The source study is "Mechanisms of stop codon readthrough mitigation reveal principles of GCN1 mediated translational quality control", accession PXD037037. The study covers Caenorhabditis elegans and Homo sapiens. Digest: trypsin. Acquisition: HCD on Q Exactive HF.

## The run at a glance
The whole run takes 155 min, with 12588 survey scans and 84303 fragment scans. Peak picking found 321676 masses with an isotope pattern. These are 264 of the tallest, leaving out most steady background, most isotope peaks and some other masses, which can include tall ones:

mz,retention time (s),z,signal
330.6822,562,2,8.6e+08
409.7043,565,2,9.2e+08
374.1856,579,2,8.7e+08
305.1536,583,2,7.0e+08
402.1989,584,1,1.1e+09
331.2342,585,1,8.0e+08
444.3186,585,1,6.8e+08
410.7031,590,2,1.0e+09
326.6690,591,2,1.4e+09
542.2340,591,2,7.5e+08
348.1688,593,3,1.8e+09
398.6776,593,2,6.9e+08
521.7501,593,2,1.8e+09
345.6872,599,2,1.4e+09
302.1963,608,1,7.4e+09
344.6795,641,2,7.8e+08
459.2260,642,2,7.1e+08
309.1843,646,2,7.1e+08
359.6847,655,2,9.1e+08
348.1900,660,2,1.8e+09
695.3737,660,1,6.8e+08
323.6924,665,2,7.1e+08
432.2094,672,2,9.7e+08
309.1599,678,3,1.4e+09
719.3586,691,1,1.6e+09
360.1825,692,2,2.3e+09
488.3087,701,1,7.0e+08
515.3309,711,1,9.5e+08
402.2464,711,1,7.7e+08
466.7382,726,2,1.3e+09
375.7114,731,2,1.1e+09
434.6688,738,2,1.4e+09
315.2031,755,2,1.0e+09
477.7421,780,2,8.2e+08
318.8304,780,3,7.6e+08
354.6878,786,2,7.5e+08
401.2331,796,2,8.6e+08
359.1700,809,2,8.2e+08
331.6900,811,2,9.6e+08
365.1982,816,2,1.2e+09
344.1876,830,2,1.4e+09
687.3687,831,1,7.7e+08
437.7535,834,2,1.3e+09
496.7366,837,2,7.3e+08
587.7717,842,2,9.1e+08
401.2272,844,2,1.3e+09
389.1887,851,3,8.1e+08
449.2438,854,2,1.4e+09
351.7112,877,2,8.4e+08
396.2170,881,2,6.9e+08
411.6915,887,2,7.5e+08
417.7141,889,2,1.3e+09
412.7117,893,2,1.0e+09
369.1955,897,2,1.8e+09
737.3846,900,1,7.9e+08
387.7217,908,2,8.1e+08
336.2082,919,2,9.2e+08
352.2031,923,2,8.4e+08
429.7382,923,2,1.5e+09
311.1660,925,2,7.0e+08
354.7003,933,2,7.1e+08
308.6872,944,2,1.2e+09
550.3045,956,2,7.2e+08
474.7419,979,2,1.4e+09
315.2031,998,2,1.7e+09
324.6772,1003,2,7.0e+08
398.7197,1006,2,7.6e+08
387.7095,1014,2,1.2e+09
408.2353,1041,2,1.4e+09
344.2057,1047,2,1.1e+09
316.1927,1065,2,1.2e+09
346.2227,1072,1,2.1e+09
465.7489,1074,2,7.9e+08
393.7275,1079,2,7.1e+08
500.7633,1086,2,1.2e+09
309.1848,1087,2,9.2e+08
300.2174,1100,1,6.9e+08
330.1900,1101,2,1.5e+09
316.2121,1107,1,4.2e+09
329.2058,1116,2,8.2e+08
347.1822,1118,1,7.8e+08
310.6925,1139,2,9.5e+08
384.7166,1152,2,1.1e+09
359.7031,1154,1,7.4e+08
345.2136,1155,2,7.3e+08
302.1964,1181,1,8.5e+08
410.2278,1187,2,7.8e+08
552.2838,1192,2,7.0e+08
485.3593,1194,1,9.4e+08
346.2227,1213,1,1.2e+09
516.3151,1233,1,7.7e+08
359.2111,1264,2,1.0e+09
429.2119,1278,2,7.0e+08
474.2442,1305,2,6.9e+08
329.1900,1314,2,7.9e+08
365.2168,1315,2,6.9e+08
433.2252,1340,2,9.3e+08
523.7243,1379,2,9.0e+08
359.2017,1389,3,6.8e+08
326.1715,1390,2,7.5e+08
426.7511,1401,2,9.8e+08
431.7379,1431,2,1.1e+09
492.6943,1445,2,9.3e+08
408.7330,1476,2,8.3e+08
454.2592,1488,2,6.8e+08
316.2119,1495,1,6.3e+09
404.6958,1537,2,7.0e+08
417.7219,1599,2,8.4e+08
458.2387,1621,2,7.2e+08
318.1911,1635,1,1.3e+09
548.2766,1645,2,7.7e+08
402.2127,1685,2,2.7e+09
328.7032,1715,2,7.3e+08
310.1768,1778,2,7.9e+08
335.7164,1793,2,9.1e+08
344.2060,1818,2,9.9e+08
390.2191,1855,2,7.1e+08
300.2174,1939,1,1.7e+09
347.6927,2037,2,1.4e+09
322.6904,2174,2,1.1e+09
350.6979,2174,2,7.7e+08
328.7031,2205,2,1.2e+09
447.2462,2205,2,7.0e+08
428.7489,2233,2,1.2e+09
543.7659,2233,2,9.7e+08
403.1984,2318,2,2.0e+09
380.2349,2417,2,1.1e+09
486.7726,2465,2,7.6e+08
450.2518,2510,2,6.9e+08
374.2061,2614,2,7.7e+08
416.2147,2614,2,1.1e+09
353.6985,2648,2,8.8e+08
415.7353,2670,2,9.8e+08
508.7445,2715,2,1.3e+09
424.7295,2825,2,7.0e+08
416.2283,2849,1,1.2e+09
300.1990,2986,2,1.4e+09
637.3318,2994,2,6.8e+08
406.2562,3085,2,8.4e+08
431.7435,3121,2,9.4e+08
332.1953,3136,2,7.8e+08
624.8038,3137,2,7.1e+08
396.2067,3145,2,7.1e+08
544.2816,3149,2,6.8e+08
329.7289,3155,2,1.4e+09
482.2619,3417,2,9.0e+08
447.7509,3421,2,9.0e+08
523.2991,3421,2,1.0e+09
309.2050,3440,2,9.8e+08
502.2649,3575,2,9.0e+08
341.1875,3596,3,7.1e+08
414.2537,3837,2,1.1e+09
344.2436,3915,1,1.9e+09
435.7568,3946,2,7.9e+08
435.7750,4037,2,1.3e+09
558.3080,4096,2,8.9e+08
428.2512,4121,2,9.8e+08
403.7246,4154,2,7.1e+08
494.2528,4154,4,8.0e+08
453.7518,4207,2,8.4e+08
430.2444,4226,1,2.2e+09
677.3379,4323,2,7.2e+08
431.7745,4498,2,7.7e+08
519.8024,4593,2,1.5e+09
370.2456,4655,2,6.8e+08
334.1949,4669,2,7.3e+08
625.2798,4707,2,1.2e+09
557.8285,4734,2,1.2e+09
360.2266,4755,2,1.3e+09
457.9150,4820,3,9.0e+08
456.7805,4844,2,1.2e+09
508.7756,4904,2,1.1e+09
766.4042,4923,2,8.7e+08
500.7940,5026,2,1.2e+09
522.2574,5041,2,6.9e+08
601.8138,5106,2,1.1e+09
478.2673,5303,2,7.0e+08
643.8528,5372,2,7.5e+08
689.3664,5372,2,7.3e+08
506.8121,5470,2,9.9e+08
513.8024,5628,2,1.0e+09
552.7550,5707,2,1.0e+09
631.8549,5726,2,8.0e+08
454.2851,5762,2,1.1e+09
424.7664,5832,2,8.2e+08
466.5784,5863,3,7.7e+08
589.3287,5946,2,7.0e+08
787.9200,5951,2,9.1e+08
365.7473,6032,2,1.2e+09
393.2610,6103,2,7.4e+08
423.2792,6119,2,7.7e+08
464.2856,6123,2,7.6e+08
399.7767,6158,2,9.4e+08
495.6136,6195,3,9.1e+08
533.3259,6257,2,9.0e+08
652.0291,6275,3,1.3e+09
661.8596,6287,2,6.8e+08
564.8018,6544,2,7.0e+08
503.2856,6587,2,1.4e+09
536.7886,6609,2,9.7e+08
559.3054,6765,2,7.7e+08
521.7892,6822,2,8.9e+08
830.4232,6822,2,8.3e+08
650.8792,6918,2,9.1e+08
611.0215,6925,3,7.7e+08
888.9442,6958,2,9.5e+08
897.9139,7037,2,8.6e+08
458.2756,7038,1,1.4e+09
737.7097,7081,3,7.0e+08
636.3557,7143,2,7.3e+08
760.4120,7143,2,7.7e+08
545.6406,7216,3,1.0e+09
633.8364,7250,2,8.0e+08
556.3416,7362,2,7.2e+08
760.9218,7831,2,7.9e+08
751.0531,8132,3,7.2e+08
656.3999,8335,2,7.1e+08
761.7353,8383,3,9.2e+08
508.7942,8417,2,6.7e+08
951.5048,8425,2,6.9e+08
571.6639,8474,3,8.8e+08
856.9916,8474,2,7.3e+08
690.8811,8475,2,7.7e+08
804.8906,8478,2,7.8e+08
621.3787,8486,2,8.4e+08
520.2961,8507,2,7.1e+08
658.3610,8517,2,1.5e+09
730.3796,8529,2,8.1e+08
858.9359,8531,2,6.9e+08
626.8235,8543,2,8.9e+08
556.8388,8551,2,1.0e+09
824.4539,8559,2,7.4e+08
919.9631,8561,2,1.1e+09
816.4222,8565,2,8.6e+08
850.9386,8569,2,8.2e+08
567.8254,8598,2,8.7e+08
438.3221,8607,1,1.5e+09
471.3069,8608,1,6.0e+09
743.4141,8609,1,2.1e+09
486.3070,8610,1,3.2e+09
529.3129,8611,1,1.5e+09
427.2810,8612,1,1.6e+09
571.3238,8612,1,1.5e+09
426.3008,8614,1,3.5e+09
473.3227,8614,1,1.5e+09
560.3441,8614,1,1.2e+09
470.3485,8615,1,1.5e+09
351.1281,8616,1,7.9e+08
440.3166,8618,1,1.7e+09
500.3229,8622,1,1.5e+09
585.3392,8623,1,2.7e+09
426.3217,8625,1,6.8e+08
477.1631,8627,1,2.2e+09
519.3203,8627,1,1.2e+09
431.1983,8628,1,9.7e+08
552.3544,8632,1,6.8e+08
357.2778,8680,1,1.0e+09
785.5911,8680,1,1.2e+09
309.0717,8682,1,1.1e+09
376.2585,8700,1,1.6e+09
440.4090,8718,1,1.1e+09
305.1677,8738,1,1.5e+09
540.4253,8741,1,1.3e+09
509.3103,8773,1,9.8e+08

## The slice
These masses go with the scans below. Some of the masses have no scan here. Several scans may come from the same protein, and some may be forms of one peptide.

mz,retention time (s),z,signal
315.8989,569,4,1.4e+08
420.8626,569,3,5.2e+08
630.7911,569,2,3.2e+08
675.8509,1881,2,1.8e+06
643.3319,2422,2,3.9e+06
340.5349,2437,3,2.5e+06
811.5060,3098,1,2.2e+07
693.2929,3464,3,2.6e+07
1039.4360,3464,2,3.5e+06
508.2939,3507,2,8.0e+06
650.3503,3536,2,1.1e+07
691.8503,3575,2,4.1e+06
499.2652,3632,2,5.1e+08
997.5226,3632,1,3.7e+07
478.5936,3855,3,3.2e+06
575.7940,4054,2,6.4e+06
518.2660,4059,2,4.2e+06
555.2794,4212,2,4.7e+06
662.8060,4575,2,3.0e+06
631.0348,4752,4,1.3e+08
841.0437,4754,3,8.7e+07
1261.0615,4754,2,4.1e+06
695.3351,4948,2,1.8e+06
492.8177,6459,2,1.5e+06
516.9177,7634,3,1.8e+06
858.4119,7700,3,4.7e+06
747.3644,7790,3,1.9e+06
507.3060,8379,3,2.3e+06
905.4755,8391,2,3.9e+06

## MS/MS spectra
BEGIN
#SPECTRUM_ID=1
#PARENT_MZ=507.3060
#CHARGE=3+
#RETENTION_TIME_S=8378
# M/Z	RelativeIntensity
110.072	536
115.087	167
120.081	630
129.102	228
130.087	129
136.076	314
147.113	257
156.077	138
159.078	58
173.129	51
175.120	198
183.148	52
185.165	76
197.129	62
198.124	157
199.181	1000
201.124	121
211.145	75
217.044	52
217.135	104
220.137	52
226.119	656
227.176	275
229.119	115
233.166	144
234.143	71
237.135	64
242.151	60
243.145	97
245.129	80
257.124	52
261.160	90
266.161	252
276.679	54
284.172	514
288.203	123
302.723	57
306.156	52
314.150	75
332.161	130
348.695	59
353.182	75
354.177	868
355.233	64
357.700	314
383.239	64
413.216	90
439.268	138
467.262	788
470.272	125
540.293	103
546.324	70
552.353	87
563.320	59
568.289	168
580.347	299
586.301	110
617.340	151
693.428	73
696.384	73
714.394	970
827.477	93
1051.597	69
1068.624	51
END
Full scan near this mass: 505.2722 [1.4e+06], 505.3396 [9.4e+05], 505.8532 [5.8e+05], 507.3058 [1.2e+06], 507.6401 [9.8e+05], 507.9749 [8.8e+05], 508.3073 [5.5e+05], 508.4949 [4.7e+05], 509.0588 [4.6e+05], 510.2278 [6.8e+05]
ID: LLPQQLIPFSVHK [confident, 99%]
Protein: Chimerin 2 (chin-1, Q965N4)
Interpreted peaks:
- 110.072: Imm-H
- 120.081: Imm-F
- 129.102: y1-H2O
- 130.087: y1-NH3
- 147.113: y1
- 183.148: int. LP-CO
- 198.124: int. PQ-CO
- 199.181: a2
- 211.145: int. LP
- 217.135: int. PF-CO
- 226.119: int. PQ
- 227.176: b2
- 237.135: int. VH
- 242.151: int. QL
- 245.129: int. PF
- 257.124: int. QQ
- 266.161: y2-H2O
- 284.172: y2
- 314.150: int. PFS-H2O
- 332.161: int. PFS
- 348.695: y6-H2O^2
- 354.177: int. PQQ
- 355.233: int. QLI
- 357.700: y6^2
- 383.239: y3
- 467.262: int. LPQQ
- 470.272: y4
- 552.353: a5
- 563.320: b5-NH3
- 568.289: int. PFSVH
- 580.347: b5
- 617.340: y5
- 693.428: b6
- 696.384: y6-H2O
- 714.394: y6
- 827.477: y7
- 1051.597: y9-NH3
- 1068.624: y9

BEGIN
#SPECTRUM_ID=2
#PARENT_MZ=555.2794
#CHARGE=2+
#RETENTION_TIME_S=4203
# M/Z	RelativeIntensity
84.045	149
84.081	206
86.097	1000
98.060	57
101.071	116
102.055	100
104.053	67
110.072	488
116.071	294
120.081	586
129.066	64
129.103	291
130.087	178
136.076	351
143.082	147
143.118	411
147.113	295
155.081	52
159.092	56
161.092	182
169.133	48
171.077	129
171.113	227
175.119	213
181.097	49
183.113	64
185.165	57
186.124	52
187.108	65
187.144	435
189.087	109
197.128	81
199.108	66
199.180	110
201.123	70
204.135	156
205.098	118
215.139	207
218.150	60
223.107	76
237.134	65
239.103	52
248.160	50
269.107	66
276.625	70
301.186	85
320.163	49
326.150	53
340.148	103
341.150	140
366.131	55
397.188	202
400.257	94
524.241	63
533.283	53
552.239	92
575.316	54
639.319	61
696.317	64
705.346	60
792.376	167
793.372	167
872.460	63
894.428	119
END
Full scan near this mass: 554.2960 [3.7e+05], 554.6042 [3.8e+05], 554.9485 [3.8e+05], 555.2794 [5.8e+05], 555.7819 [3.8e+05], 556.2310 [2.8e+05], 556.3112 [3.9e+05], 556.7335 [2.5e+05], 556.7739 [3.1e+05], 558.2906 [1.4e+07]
ID: FGISDATEAAK [confident, 99%]
Protein: Lipid droplet-regulating VLDL assembly factor AUP1 homolog (F44B9.5, P34426)
Interpreted peaks:
- 84.045: Imm-E-H2O
- 84.081: Imm-K-NH3
- 86.097: Imm-L/I
- 102.055: Imm-E
- 120.081: Imm-F
- 129.103: y1-H2O
- 130.087: y1-NH3
- 147.113: y1
- 201.123: y2-NH3
- 205.098: b2
- 218.150: y2
- 705.346: y7
- 792.376: y8

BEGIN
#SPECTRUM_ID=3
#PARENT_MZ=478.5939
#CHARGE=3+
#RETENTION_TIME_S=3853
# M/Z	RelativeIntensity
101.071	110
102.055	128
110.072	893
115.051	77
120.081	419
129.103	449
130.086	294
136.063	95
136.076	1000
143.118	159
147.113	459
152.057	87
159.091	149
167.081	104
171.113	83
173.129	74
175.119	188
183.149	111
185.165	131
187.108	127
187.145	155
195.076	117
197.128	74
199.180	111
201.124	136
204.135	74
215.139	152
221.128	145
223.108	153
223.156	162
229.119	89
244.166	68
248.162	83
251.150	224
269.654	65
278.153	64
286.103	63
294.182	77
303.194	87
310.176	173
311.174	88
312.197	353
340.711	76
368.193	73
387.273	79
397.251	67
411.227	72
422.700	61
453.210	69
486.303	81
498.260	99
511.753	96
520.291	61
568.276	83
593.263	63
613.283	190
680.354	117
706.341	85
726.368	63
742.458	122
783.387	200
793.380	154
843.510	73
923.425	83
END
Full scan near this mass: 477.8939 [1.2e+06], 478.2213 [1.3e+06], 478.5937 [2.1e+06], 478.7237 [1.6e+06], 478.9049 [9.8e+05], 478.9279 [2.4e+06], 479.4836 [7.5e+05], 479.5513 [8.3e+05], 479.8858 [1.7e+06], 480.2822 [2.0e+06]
ID: HLK(+58.01)TIGLDSTYK [leaning, 75%]
Protein: Large ribosomal subunit protein uL18 (rpl-5, P49405), if the peptide is right
Interpreted peaks:
- 110.072: Imm-H
- 129.103: y1-H2O
- 130.086: y1-NH3
- 136.076: Imm-Y
- 147.113: y1
- 223.156: a2
- 251.150: b2
- 269.654: b4^2
- 310.176: y2
- 411.227: y3
- 498.260: y4
- 520.291: b4-H2O
- 613.283: y5
- 726.368: y6
- 783.387: y7

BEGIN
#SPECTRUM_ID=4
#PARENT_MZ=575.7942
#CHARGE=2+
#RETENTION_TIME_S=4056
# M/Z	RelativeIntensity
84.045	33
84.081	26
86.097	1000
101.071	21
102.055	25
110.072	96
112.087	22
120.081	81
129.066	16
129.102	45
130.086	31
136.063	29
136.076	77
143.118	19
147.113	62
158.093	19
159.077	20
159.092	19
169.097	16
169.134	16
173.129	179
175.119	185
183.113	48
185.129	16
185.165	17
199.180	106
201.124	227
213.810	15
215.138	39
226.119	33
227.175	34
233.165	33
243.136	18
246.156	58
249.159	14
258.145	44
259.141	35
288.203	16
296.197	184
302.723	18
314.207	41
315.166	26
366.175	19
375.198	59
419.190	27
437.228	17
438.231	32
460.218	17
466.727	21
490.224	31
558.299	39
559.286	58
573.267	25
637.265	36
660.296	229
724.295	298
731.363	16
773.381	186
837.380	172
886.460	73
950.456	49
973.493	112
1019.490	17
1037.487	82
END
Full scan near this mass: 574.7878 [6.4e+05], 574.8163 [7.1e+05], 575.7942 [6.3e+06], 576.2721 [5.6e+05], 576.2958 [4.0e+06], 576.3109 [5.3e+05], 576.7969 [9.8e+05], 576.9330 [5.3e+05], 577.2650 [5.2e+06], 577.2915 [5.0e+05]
ID: ISIISM(+15.99)DEAR [confident, 99%]
Protein: TraB domain-containing protein (CELE_F38A5.2, H2KZA2)
Interpreted peaks:
- 84.045: Imm-E-H2O
- 86.097: Imm-L/I
- 102.055: Imm-E
- 112.087: Imm-R-NH3
- 158.093: y1-NH3
- 173.129: a2
- 175.119: y1
- 183.113: b2-H2O
- 199.180: int. II-CO
- 201.124: b2
- 227.175: int. II
- 246.156: y2
- 296.197: b3-H2O
- 314.207: b3
- 375.198: y3
- 419.190: y7^2
- 466.727: y8-H2O^2
- 490.224: y4
- 637.265: y5
- 660.296: y6-CH4SO
- 724.295: y6
- 773.381: y7-CH4SO
- 837.380: y7
- 886.460: y8-CH4SO
- 950.456: y8
- 973.493: y9-CH4SO
- 1019.490: y9-H2O
- 1037.487: y9

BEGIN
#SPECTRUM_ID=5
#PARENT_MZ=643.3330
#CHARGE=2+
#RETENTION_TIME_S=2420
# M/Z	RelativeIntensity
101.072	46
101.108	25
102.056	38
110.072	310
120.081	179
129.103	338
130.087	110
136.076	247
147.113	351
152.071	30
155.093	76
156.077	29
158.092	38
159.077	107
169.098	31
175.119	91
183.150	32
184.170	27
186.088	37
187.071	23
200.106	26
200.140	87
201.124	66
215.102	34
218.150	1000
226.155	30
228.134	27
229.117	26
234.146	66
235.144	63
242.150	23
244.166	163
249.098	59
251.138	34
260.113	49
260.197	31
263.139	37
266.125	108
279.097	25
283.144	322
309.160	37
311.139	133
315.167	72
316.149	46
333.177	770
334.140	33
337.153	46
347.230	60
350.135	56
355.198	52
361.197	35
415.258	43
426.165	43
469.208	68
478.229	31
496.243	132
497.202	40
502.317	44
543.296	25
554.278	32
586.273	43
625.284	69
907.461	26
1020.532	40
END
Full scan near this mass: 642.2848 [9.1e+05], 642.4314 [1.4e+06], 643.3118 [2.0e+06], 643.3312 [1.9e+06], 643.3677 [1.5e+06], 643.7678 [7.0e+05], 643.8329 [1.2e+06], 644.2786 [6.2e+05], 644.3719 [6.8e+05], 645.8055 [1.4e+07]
ID: HQLFTASEQPK [fairly confident, 90%]
Protein: glutathione transferase (gst-27, Q9NAB3)
Interpreted peaks:
- 101.072: Imm-Q
- 101.108: Imm-K
- 102.056: Imm-E
- 110.072: Imm-H
- 120.081: Imm-F
- 129.103: y1-H2O
- 130.087: y1-NH3
- 147.113: y1
- 226.155: y2-H2O
- 244.166: y2
- 249.098: b2-NH3
- 266.125: b2
- 355.198: y3-NH3
- 361.197: b3-H2O
- 907.461: y8
- 1020.532: y9

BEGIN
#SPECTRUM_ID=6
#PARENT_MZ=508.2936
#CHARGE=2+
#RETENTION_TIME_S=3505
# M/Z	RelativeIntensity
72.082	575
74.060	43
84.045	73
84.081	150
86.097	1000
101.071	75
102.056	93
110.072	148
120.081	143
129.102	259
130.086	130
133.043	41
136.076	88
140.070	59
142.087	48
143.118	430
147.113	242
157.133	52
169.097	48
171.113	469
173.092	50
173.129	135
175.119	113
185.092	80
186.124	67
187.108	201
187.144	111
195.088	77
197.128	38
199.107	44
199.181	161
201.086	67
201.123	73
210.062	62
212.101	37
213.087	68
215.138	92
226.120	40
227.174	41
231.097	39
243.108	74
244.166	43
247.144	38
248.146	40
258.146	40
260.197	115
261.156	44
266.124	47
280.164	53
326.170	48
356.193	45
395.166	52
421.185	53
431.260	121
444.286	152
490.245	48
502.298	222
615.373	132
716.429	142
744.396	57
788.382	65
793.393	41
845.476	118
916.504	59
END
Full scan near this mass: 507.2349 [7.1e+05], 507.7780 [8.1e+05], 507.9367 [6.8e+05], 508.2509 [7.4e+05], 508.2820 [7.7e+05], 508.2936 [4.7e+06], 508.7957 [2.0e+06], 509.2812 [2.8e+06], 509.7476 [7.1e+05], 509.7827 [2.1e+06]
ID: VAETLAGNLK [confident, 99%]
Protein: Lipid droplet-regulating VLDL assembly factor AUP1 homolog (F44B9.5, P34426)
Interpreted peaks:
- 72.082: Imm-V
- 74.060: Imm-T
- 84.045: Imm-E-H2O
- 84.081: Imm-K-NH3
- 86.097: Imm-L/I
- 102.056: Imm-E
- 129.102: y1-H2O
- 130.086: y1-NH3
- 143.118: a2
- 147.113: y1
- 171.113: b2
- 173.092: int. AE-CO
- 187.144: int. TL-CO
- 197.128: int. TL-H2O
- 201.086: int. AE
- 213.087: int. ET-H2O
- 215.138: int. TL
- 231.097: int. ET
- 243.108: int. AGN
- 260.197: y2
- 356.193: int. LAGN
- 431.260: y4
- 502.298: y5
- 615.373: y6
- 716.429: y7
- 845.476: y8
- 916.504: y9

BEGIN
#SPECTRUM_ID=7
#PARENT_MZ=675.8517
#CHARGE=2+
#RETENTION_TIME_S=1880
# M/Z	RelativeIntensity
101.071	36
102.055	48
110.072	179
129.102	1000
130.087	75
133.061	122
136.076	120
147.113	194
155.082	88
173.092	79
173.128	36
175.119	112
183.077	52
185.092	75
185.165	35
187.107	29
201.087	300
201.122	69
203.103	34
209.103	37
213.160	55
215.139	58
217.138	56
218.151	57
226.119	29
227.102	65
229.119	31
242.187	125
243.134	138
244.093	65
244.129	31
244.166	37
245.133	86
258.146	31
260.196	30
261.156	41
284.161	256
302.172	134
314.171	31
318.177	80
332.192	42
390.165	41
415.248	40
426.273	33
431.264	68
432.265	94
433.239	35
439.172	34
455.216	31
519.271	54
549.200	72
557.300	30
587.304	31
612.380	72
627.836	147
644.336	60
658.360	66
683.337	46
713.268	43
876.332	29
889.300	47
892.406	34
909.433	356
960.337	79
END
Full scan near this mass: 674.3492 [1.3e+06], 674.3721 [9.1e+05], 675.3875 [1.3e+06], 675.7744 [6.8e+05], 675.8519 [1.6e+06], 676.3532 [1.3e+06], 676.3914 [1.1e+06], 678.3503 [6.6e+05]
ID: EALKPEYSTNAK [confident, 99%]
Protein: Putative UDP-glucuronosyltransferase ugt-60 (ugt-60, P34317)
Interpreted peaks:
- 102.055: a1
- 129.102: y1-H2O
- 130.087: y1-NH3
- 136.076: Imm-Y
- 147.113: y1
- 173.092: a2
- 183.077: b2-H2O
- 201.087: b2
- 201.122: y2-NH3
- 218.151: y2
- 314.171: b3
- 332.192: y3
- 390.165: int. PEY
- 433.239: y4
- 455.216: y8^2
- 519.271: y9^2
- 683.337: y6
- 892.406: y8-NH3
- 909.433: y8

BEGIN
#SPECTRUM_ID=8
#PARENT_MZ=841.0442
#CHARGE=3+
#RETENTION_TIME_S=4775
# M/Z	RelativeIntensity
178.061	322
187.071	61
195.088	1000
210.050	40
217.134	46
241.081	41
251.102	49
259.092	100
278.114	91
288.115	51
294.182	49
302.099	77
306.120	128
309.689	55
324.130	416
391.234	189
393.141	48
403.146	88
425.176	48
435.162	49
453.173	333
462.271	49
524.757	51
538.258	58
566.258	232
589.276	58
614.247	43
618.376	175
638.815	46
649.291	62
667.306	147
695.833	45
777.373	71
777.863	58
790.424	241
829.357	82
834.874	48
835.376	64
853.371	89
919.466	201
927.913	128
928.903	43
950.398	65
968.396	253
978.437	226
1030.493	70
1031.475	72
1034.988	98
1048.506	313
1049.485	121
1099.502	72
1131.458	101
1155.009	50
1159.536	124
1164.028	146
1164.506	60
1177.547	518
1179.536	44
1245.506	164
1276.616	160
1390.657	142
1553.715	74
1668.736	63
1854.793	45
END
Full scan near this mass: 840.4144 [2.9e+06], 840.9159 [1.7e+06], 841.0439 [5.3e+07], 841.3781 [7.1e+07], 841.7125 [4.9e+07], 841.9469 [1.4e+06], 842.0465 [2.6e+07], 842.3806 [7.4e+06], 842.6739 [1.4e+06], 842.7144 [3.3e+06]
ID: GHEELTGEDYNVEEEGDRAPFK [confident, 99%]
Protein: Large ribosomal subunit protein uL18 (rpl-5, P49405)
Interpreted peaks:
- 187.071: int. GE
- 195.088: b2
- 241.081: int. EE-H2O
- 259.092: int. EE
- 278.114: int. YN
- 294.182: y2
- 302.099: int. GED
- 306.120: b3-H2O
- 309.689: y5^2
- 324.130: b3
- 391.234: y3
- 393.141: int. DYN
- 403.146: int. TGED
- 425.176: a4
- 435.162: b4-H2O
- 453.173: b4
- 462.271: y4
- 524.757: y9^2
- 538.258: a5
- 566.258: b5
- 589.276: y10^2
- 614.247: b11-H2O^2
- 618.376: y5
- 638.815: y11^2
- 649.291: b6-H2O
- 667.306: b6
- 695.833: y12^2
- 777.373: y13^2
- 790.424: y7
- 834.874: y14^2
- 835.376: precursor-NH3^3
- 853.371: b8
- 919.466: y8
- 927.913: y16^2
- 968.396: b9
- 978.437: y17^2
- 1030.493: y9-H2O
- 1031.475: y9-NH3
- 1034.988: y18^2
- 1048.506: y9
- 1099.502: y19^2
- 1131.458: b10
- 1155.009: y20-H2O^2
- 1159.536: y10-H2O
- 1164.028: y20^2
- 1177.547: y10
- 1245.506: b11
- 1276.616: y11
- 1390.657: y12
- 1553.715: y13
- 1668.736: y14

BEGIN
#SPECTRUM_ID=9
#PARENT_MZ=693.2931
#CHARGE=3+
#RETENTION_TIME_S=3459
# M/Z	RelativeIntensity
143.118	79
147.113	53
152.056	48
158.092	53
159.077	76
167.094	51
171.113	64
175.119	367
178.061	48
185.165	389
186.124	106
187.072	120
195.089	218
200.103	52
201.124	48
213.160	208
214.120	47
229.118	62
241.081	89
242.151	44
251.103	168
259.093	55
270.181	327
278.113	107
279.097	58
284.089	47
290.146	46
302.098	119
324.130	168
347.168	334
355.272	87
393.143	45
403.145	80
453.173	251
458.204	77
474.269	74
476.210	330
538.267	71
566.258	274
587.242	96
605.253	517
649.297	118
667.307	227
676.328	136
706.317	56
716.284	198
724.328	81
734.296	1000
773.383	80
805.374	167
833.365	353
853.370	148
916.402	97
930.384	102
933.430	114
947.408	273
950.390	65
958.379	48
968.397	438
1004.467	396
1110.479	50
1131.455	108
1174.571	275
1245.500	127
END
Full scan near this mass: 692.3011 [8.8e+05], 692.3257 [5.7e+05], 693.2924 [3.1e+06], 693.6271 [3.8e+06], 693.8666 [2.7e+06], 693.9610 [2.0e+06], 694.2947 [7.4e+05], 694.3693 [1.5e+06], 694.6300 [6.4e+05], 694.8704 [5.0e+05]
Relative to scan 8, this peptide measures about 443.25 Da lighter. Recurring here: that scan's b3, b4, b5, b6, b8, b9, b10 and b11. Shifted by that mass: scan 8's y5 to 175.119 (y1 here), y7 to 347.168 (y3 here), y8 to 476.210 (y4 here), y9 to 605.253 (y5 here), y10 to 734.296 (y6 here).
ID: GHEELTGEDYNVEEEGDR [confident, 99%]
Protein: Large ribosomal subunit protein uL18 (rpl-5, P49405)
Interpreted peaks:
- 158.092: y1-NH3
- 159.077: int. TG
- 167.094: a2
- 175.119: y1
- 186.124: int. NV-CO
- 187.072: int. GE
- 195.089: b2
- 201.124: int. VE-CO
- 214.120: int. NV
- 229.118: int. VE
- 241.081: int. EE-H2O
- 251.103: int. DY-CO
- 259.093: int. EE
- 278.113: int. YN
- 279.097: int. DY
- 284.089: int. GED-H2O
- 290.146: y2
- 302.098: int. GED
- 324.130: b3
- 347.168: y3
- 393.143: int. DYN
- 403.145: int. TGED
- 453.173: b4
- 458.204: y4-H2O
- 476.210: y4
- 566.258: b5
- 587.242: y5-H2O
- 605.253: y5
- 649.297: b6-H2O
- 667.307: b6
- 706.317: b7-H2O
- 716.284: y6-H2O
- 724.328: b7
- 734.296: y6
- 833.365: y7
- 853.370: b8
- 930.384: y8-NH3
- 947.408: y8
- 950.390: b9-H2O
- 968.397: b9
- 1110.479: y9
- 1131.455: b10
- 1245.500: b11

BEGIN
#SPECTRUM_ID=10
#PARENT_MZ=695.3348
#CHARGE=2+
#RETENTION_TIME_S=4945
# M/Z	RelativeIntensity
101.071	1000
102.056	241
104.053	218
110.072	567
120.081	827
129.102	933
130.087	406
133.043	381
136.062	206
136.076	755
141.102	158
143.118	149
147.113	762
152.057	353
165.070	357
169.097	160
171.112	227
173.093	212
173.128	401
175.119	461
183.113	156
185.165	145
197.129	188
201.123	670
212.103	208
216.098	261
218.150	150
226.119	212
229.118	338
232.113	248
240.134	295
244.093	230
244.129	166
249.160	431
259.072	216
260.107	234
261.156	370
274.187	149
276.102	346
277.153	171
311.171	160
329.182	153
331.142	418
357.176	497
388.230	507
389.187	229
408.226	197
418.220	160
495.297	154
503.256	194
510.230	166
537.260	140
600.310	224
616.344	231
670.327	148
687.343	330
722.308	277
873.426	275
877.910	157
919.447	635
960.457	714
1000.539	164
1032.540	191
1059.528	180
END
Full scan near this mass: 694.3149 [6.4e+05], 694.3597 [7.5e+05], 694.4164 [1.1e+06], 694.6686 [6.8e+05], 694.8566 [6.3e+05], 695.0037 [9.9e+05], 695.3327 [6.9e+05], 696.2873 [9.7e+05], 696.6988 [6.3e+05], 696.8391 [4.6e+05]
ID: VAC(+57.02)VSWSPDNVR [confident, 99%]
Protein: Actin-interacting protein 1 (unc-78, Q11176)
Interpreted peaks:
- 133.043: Imm-C(cam)
- 143.118: a2
- 171.112: b2
- 175.119: y1
- 274.187: y2
- 331.142: b3
- 388.230: y3
- 503.256: y4
- 600.310: y5
- 687.343: y6
- 873.426: y7
- 960.457: y8
- 1059.528: y9

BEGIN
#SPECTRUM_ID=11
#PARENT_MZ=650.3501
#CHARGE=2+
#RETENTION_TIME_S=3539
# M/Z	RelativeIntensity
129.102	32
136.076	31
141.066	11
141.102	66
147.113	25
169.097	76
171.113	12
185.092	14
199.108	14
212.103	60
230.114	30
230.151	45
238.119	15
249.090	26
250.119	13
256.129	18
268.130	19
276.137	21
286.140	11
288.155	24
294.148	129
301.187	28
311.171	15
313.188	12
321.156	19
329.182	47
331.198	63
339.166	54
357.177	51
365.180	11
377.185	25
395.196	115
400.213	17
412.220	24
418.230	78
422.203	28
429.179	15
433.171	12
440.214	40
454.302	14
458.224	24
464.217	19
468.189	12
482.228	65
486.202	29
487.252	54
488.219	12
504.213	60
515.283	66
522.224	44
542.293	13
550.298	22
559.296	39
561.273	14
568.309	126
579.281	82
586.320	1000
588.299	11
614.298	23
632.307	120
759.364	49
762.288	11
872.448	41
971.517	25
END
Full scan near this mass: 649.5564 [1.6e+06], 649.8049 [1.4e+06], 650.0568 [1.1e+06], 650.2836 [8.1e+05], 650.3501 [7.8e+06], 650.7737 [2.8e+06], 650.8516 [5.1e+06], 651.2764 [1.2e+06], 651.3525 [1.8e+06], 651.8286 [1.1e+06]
ID: GTAVVLGNTPAGDK [fairly confident, 90%]
Protein: Actin-interacting protein 1 (unc-78, Q11176)
Interpreted peaks:
- 129.102: y1-H2O
- 141.066: b2-H2O
- 147.113: y1
- 212.103: b3-H2O
- 230.114: b3
- 301.187: a4
- 311.171: b4-H2O
- 329.182: b4
- 487.252: y5
- 588.299: y6
- 759.364: y8
- 872.448: y9
- 971.517: y10

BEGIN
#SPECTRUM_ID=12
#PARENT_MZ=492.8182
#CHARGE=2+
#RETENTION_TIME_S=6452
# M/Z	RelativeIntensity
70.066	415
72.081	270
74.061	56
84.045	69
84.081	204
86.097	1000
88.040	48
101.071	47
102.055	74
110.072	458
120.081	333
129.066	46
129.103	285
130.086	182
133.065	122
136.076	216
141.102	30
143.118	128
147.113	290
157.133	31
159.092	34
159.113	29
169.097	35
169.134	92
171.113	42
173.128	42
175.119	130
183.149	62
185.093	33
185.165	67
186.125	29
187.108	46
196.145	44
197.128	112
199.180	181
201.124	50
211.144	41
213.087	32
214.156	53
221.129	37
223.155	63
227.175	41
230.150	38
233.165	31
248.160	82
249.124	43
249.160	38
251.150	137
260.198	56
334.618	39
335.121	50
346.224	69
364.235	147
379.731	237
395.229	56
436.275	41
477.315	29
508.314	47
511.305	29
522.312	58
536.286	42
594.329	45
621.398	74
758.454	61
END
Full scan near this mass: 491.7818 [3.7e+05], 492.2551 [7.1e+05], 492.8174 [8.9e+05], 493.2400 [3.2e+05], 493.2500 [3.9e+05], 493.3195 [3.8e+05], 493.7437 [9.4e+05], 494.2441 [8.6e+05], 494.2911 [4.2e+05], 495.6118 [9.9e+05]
ID: LLHLLFTK [confident, 99%]
Protein: Paralyzed arrest at two-fold protein 6 (pat-6, O16785)
Interpreted peaks:
- 74.061: Imm-T
- 84.081: Imm-K-NH3
- 86.097: Imm-L/I
- 110.072: Imm-H
- 120.081: Imm-F
- 129.103: y1-H2O
- 130.086: y1-NH3
- 147.113: y1
- 199.180: a2
- 221.129: int. FT-CO
- 223.155: int. LH-CO
- 227.175: b2
- 230.150: y2-H2O
- 248.160: y2
- 249.124: int. FT
- 251.150: int. LH
- 346.224: b3-H2O
- 364.235: b3
- 379.731: y6^2
- 395.229: y3
- 436.275: y7^2
- 477.315: b4
- 508.314: y4
- 511.305: int. HLLF
- 621.398: y5
- 758.454: y6

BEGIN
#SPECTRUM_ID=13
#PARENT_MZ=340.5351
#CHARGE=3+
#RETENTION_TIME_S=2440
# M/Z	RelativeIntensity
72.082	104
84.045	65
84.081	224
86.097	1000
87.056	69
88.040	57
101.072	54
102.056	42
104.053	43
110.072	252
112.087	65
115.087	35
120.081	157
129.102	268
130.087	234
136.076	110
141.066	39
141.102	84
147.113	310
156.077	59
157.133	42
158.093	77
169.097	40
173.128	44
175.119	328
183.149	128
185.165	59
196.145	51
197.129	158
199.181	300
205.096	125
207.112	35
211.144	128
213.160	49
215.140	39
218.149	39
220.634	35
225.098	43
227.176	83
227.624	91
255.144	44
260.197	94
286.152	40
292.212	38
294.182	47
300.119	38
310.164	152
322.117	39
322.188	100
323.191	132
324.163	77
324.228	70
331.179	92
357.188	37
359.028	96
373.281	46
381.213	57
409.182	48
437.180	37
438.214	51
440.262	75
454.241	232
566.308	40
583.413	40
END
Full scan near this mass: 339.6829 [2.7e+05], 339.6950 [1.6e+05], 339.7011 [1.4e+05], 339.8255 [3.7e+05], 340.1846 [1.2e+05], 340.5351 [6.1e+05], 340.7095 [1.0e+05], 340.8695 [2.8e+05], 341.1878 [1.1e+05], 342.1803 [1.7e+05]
ID: PSDHPIIIK [confident, 98%]
Protein: Actin-interacting protein 1 (unc-78, Q11176)
Interpreted peaks:
- 84.081: Imm-K-NH3
- 86.097: Imm-L/I
- 88.040: Imm-D
- 110.072: Imm-H
- 129.102: y1-H2O
- 130.087: y1-NH3
- 147.113: y1
- 260.197: y2
- 292.212: y5^2
- 300.119: b3
- 324.163: b6^2
- 324.228: int. PII
- 373.281: y3
- 409.182: a4
- 437.180: b4
- 583.413: y5

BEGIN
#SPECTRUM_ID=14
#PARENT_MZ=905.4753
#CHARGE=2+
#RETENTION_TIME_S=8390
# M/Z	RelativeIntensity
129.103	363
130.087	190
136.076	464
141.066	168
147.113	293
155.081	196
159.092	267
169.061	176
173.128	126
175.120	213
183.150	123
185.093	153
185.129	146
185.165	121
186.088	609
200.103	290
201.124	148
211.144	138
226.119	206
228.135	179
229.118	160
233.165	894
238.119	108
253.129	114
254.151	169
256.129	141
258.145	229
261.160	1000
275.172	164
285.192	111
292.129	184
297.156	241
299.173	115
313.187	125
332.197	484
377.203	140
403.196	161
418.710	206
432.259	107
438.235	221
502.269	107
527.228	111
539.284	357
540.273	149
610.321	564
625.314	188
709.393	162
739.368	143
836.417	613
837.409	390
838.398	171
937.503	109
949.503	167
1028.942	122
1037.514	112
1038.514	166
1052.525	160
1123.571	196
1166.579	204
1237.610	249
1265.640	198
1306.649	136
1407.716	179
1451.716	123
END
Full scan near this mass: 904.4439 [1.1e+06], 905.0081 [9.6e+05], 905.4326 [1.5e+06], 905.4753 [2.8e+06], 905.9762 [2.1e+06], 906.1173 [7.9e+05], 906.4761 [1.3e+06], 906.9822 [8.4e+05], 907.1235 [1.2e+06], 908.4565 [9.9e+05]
ID: FLAAGLNADN(+0.98)LVATYQK [fairly confident, 95%]
Protein: Large ribosomal subunit protein uL18 (rpl-5, P49405)
Interpreted peaks:
- 129.103: y1-H2O
- 130.087: y1-NH3
- 136.076: Imm-Y
- 147.113: y1
- 185.129: int. LA
- 186.088: int. NA
- 200.103: int. AAG
- 201.124: int. N(+0.98)L-CO
- 228.135: int. LN
- 229.118: int. N(+0.98)L
- 233.165: a2
- 258.145: y2-NH3
- 261.160: b2
- 275.172: y2
- 292.129: int. YQ
- 299.173: int. LNA
- 313.187: int. LAAG
- 332.197: b3
- 438.235: y3
- 539.284: y4
- 610.321: y5
- 709.393: y6
- 937.503: y8
- 1052.525: y9
- 1123.571: y10
- 1237.610: y11
- 1407.716: y13

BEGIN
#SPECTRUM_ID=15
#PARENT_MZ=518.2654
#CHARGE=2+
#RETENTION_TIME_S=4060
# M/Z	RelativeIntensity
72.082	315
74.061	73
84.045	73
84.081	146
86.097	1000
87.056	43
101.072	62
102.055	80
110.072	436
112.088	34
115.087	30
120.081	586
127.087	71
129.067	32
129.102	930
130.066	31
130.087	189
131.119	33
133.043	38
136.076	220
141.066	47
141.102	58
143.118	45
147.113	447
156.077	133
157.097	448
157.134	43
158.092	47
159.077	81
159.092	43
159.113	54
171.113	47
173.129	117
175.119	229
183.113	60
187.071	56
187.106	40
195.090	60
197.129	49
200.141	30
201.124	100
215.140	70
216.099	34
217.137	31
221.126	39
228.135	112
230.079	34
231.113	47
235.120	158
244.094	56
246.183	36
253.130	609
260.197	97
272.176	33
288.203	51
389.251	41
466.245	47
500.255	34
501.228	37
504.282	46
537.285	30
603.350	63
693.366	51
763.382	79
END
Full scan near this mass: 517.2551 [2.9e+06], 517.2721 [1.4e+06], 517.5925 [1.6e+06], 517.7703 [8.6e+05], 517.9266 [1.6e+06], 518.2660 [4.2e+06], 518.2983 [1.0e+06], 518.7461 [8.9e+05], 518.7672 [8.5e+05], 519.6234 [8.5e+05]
ID: GVADGGINVPH [confident, 98%]
Protein: Large ribosomal subunit protein uL18 (rpl-5, P49405)
Interpreted peaks:
- 72.082: Imm-V
- 86.097: Imm-L/I
- 87.056: Imm-N
- 110.072: Imm-H
- 129.102: a2
- 143.118: int. VA-CO
- 156.077: y1
- 157.097: b2
- 159.077: int. AD-CO
- 171.113: int. VA
- 187.071: int. AD
- 197.129: int. VP
- 200.141: a3
- 228.135: b3
- 230.079: int. DGG
- 235.120: y2-H2O
- 244.094: int. ADG
- 253.130: y2
- 466.245: y4
- 693.366: y7

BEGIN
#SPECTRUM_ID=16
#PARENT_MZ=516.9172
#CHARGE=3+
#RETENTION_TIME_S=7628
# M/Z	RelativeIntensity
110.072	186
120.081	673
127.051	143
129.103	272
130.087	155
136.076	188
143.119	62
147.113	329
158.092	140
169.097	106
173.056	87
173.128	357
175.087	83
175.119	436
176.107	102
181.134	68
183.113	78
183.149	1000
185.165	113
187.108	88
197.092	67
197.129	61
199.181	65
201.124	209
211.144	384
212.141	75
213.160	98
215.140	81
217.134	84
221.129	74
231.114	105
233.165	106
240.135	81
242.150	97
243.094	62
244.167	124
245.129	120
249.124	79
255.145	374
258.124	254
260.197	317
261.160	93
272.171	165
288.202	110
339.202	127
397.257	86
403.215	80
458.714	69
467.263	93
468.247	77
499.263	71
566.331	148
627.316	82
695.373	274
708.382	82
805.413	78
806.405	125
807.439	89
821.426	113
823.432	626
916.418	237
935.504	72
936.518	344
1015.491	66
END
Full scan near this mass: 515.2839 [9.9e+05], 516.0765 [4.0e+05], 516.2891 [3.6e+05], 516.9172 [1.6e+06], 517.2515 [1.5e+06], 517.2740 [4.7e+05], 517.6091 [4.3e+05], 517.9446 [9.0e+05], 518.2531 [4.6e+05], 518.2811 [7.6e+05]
ID: GDLFTVSW(+15.99)DDHLK [leaning, 75%]
Protein: Actin-interacting protein 1 (unc-78, Q11176), if the peptide is right
Interpreted peaks:
- 110.072: Imm-H
- 120.081: Imm-F
- 129.103: y1-H2O
- 130.087: y1-NH3
- 147.113: y1
- 173.056: b2
- 260.197: y2
- 397.257: y3
- 458.714: y7^2
- 627.316: y5
- 916.418: y7
- 1015.491: y8

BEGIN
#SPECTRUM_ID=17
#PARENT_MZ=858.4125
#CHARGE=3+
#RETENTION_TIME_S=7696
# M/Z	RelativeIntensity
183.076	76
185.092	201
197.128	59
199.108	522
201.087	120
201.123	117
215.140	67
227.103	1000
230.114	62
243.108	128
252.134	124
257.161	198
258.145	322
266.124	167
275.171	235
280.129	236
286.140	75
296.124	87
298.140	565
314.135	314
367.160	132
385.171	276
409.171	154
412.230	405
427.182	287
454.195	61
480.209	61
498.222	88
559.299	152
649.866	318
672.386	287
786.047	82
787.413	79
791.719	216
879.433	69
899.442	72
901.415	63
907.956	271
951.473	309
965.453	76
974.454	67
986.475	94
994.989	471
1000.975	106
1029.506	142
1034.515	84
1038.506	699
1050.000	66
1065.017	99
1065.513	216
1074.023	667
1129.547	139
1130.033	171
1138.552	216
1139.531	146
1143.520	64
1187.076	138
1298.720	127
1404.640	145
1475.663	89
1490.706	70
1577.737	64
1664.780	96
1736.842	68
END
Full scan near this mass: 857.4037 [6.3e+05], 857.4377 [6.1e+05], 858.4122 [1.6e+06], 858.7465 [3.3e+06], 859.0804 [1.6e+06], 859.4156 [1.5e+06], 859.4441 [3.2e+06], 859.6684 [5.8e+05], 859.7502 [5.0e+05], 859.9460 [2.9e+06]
ID: (+42.01)-ASPEASSSGNTEDLRIEDLFHQK [confident, 99%]
Protein: Lipid droplet-regulating VLDL assembly factor AUP1 homolog (F44B9.5, P34426)
Interpreted peaks:
- 183.076: b2-H2O
- 185.092: int. SP
- 199.108: int. PE-CO
- 201.087: b2
- 227.103: int. PE
- 257.161: y2-H2O
- 258.145: y2-NH3
- 266.124: int. HQ
- 275.171: y2
- 280.129: b3-H2O
- 296.124: int. SPE-H2O
- 298.140: b3
- 314.135: int. SPE
- 385.171: int. SPEA
- 409.171: b4-H2O
- 412.230: y3
- 427.182: b4
- 480.209: b5-H2O
- 498.222: b5
- 559.299: y4
- 649.866: y10^2
- 672.386: y5
- 787.413: y6
- 791.719: y21^3
- 907.956: y15^2
- 951.473: y16^2
- 986.475: y17-NH3^2
- 994.989: y17^2
- 1029.506: y18-H2O^2
- 1038.506: y18^2
- 1065.017: y19-H2O^2
- 1065.513: y19-NH3^2
- 1074.023: y19^2
- 1129.547: y20-H2O^2
- 1130.033: y20-NH3^2
- 1138.552: y20^2
- 1187.076: y21^2
- 1298.720: y10

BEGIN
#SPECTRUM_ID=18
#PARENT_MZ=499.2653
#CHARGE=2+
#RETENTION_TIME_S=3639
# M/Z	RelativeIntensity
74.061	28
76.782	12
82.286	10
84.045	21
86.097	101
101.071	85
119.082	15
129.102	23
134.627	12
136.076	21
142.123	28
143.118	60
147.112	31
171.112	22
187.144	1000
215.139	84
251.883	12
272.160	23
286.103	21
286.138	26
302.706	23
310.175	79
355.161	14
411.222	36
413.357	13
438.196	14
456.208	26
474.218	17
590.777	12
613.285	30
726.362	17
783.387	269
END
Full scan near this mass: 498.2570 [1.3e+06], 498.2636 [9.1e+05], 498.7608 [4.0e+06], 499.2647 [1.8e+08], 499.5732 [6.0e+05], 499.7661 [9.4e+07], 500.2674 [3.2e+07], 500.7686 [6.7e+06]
ID: TIGLDSTYK [confident, 99%]
Protein: Large ribosomal subunit protein uL18 (rpl-5, P49405)
Interpreted peaks:
- 74.061: a1
- 86.097: Imm-L/I
- 129.102: y1-H2O
- 136.076: Imm-Y
- 143.118: int. IG-CO
- 147.112: y1
- 171.112: int. IG
- 187.144: a2
- 215.139: b2
- 272.160: b3
- 286.138: int. GLD
- 310.175: y2
- 411.222: y3
- 613.285: y5
- 726.362: y6
- 783.387: y7

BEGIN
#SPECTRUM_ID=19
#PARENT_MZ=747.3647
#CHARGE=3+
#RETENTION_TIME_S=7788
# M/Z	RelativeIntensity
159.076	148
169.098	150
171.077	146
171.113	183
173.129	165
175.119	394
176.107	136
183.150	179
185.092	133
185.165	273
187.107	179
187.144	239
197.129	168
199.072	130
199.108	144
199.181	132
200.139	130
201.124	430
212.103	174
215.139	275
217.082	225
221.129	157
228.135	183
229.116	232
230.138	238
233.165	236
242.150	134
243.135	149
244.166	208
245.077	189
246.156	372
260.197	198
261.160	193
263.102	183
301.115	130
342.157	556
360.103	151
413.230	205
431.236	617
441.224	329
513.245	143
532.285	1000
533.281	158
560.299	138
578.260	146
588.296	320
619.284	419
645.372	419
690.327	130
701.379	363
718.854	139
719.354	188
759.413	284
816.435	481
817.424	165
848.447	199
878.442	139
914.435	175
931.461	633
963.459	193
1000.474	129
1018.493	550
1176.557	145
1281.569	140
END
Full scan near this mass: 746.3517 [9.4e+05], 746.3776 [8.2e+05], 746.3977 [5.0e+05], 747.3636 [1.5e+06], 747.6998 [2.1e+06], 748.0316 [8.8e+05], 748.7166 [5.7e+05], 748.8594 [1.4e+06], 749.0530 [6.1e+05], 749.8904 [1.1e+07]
ID: FGHVFLFDTGTSN(+0.98)GNLTGQAR [confident, 98%]
Protein: Actin-interacting protein 1 (unc-78, Q11176)
Interpreted peaks:
- 159.076: int. TG
- 175.119: y1
- 187.144: int. LT-CO
- 197.129: int. LT-H2O
- 199.072: int. DT-H2O
- 200.139: int. NL-CO
- 215.139: int. LT
- 217.082: int. DT
- 228.135: int. NL
- 233.165: int. FL-CO
- 246.156: y2
- 261.160: int. FL
- 263.102: int. FD
- 342.157: b3
- 413.230: y4-H2O
- 431.236: y4
- 441.224: b4
- 532.285: y5
- 560.299: a5
- 588.296: b5
- 645.372: y6
- 701.379: b6
- 759.413: y7
- 816.435: y8
- 848.447: b7
- 914.435: y9-NH3
- 931.461: y9
- 1000.474: y10-H2O
- 1018.493: y10
- 1176.557: y12

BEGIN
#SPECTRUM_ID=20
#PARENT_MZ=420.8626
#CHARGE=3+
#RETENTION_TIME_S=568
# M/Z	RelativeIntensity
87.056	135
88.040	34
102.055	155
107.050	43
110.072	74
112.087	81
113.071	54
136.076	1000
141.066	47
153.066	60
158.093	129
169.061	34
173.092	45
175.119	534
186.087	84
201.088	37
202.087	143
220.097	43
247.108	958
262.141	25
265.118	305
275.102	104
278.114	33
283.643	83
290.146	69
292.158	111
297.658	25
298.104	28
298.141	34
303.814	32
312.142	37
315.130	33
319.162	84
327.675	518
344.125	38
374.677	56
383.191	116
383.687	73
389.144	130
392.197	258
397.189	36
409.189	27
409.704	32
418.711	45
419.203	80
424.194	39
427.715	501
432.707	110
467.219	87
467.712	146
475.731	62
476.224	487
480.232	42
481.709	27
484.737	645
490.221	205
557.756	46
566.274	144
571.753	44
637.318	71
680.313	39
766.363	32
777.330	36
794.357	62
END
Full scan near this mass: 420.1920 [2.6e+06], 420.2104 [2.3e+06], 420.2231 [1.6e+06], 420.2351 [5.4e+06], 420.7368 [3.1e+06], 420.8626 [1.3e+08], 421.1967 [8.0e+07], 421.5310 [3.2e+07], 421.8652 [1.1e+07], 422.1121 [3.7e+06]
ID: EYNAEAHRDR [confident, 99%]
Protein: Large ribosomal subunit protein uL18 (rpl-5, P49405)
Interpreted peaks:
- 87.056: Imm-N
- 88.040: Imm-D
- 102.055: a1
- 110.072: Imm-H
- 112.087: Imm-R-NH3
- 136.076: Imm-Y
- 158.093: y1-NH3
- 173.092: int. AE-CO
- 175.119: y1
- 186.087: int. NA
- 201.088: int. AE
- 265.118: a2
- 275.102: b2-H2O
- 278.114: int. YN
- 283.643: y4-NH3^2
- 290.146: y2
- 292.158: y4^2
- 315.130: int. NAE
- 319.162: y5-NH3^2
- 327.675: y5^2
- 383.191: y6-H2O^2
- 383.687: y6-NH3^2
- 389.144: b3-H2O
- 392.197: y6^2
- 418.711: y7-H2O^2
- 419.203: y7-NH3^2
- 427.715: y7^2
- 475.731: y8-H2O^2
- 476.224: y8-NH3^2
- 480.232: int. AHRD
- 484.737: y8^2
- 557.756: y9-NH3^2
- 566.274: y9^2
- 637.318: y5-NH3
- 766.363: y6-NH3

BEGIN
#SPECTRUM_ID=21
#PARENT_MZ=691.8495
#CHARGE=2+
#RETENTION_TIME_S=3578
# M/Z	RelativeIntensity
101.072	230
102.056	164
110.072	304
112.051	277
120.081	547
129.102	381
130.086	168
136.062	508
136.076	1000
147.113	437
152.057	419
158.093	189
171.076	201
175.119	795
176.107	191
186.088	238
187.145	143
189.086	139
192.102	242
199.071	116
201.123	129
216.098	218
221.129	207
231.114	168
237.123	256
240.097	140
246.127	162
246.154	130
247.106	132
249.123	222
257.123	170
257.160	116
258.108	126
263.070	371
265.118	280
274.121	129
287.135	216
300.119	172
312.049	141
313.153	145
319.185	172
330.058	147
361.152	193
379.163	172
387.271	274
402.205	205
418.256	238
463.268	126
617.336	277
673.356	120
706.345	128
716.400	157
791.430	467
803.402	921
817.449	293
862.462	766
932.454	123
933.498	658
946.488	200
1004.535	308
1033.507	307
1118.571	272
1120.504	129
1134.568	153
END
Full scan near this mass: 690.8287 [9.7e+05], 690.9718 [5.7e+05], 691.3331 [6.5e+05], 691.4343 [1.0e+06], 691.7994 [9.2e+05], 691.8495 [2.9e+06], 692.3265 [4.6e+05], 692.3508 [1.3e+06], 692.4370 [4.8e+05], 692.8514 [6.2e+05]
ID: YTNAAATTSDIVR [confident, 99%]
Protein: Chimerin 2 (chin-1, Q965N4)
Interpreted peaks:
- 136.076: Imm-Y
- 158.093: y1-NH3
- 175.119: y1
- 237.123: a2
- 247.106: b2-H2O
- 257.123: int. NAA
- 257.160: y2-NH3
- 265.118: b2
- 287.135: int. TNA
- 361.152: b3-H2O
- 379.163: b3
- 387.271: y3
- 673.356: y6-NH3
- 791.430: y7
- 862.462: y8
- 933.498: y9
- 1004.535: y10
- 1118.571: y11

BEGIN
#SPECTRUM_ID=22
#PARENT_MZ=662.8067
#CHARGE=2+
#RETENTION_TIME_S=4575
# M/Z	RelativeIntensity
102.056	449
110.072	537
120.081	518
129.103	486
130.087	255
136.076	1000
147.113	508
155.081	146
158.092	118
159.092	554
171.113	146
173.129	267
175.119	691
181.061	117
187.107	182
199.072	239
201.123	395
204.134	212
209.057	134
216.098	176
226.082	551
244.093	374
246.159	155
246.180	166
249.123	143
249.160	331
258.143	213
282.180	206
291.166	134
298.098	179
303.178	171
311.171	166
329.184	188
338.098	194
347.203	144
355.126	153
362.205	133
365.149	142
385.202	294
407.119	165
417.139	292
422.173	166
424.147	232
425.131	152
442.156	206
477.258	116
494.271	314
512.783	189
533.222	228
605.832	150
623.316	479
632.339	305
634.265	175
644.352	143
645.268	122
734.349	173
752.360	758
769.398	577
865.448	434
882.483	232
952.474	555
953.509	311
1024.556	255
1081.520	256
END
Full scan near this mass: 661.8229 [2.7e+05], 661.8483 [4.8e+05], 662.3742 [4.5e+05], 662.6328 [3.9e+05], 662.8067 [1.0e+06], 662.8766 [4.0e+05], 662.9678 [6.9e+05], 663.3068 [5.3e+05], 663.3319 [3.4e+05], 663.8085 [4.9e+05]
ID: ENESLEEFTAR [confident, 99%]
Protein: Lipid droplet-regulating VLDL assembly factor AUP1 homolog (F44B9.5, P34426)
Interpreted peaks:
- 102.056: a1
- 120.081: Imm-F
- 158.092: y1-NH3
- 175.119: y1
- 216.098: a2
- 226.082: b2-H2O
- 244.093: b2
- 246.159: y2
- 347.203: y3
- 355.126: b3-H2O
- 442.156: b4-H2O
- 494.271: y4
- 623.316: y5
- 734.349: y6-H2O
- 752.360: y6
- 865.448: y7
- 952.474: y8
- 1081.520: y9
Probably mixed in: ISVAALHVTEGAR [z=2] - b2 201.123, y3 303.178, y6 632.339, y7 769.398, y8 882.483, y10 1024.556

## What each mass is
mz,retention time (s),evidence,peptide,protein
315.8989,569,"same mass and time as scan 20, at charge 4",EYNAEAHRDR,rpl-5
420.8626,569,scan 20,EYNAEAHRDR,rpl-5
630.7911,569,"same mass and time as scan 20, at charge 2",EYNAEAHRDR,rpl-5
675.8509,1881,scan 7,EALKPEYSTNAK,ugt-60
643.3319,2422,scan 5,HQLFTASEQPK,gst-27
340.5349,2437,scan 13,PSDHPIIIK,unc-78
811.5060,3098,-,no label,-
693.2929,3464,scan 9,GHEELTGEDYNVEEEGDR,rpl-5
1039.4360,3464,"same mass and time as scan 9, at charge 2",GHEELTGEDYNVEEEGDR,rpl-5
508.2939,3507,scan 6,VAETLAGNLK,F44B9.5
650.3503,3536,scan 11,GTAVVLGNTPAGDK,unc-78
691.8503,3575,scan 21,YTNAAATTSDIVR,chin-1
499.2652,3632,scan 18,TIGLDSTYK,rpl-5
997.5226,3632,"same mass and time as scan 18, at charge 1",TIGLDSTYK,rpl-5
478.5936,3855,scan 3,HLK(+58.01)TIGLDSTYK (uncertain),"rpl-5, if the peptide is right"
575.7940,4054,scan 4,ISIISM(+15.99)DEAR,TraB domain-containing protein (H2KZA2)
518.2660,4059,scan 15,GVADGGINVPH,rpl-5
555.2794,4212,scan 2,FGISDATEAAK,F44B9.5
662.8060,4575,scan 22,ENESLEEFTAR,F44B9.5
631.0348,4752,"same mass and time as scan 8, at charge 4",GHEELTGEDYNVEEEGDRAPFK,rpl-5
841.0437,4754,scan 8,GHEELTGEDYNVEEEGDRAPFK,rpl-5
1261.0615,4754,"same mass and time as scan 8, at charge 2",GHEELTGEDYNVEEEGDRAPFK,rpl-5
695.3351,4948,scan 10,VAC(+57.02)VSWSPDNVR,unc-78
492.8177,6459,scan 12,LLHLLFTK,pat-6
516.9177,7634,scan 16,GDLFTVSW(+15.99)DDHLK (uncertain),"unc-78, if the peptide is right"
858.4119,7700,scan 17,(+42.01)-ASPEASSSGNTEDLRIEDLFHQK,F44B9.5
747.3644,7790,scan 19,FGHVFLFDTGTSN(+0.98)GNLTGQAR,unc-78
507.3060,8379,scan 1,LLPQQLIPFSVHK,chin-1
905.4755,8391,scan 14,FLAAGLNADN(+0.98)LVATYQK,rpl-5

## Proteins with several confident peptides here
- Scans 1 and 21: 2 peptides of Chimerin 2 (chin-1, Q965N4). These scans cover residues 153-165 and 312-324 of its 421 residues.
- Scans 2, 6, 17 and 22: 4 peptides of Lipid droplet-regulating VLDL assembly factor AUP1 homolog (F44B9.5, P34426). These scans cover residues 2-24, 242-262 and 268-278 of its 390 residues.
- Scans 8, 9, 14, 15, 18 and 20: 6 peptides of Large ribosomal subunit protein uL18 (rpl-5, P49405). These scans cover residues 112-142, 164-174, 188-197 and 225-241 of its 293 residues. Scan 3 may belong here too.
- Scans 10, 11, 13 and 19: 4 peptides of Actin-interacting protein 1 (unc-78, Q11176). These scans cover residues 19-32, 128-148, 539-550 and 568-576 of its 611 residues. Scan 16 may belong here too.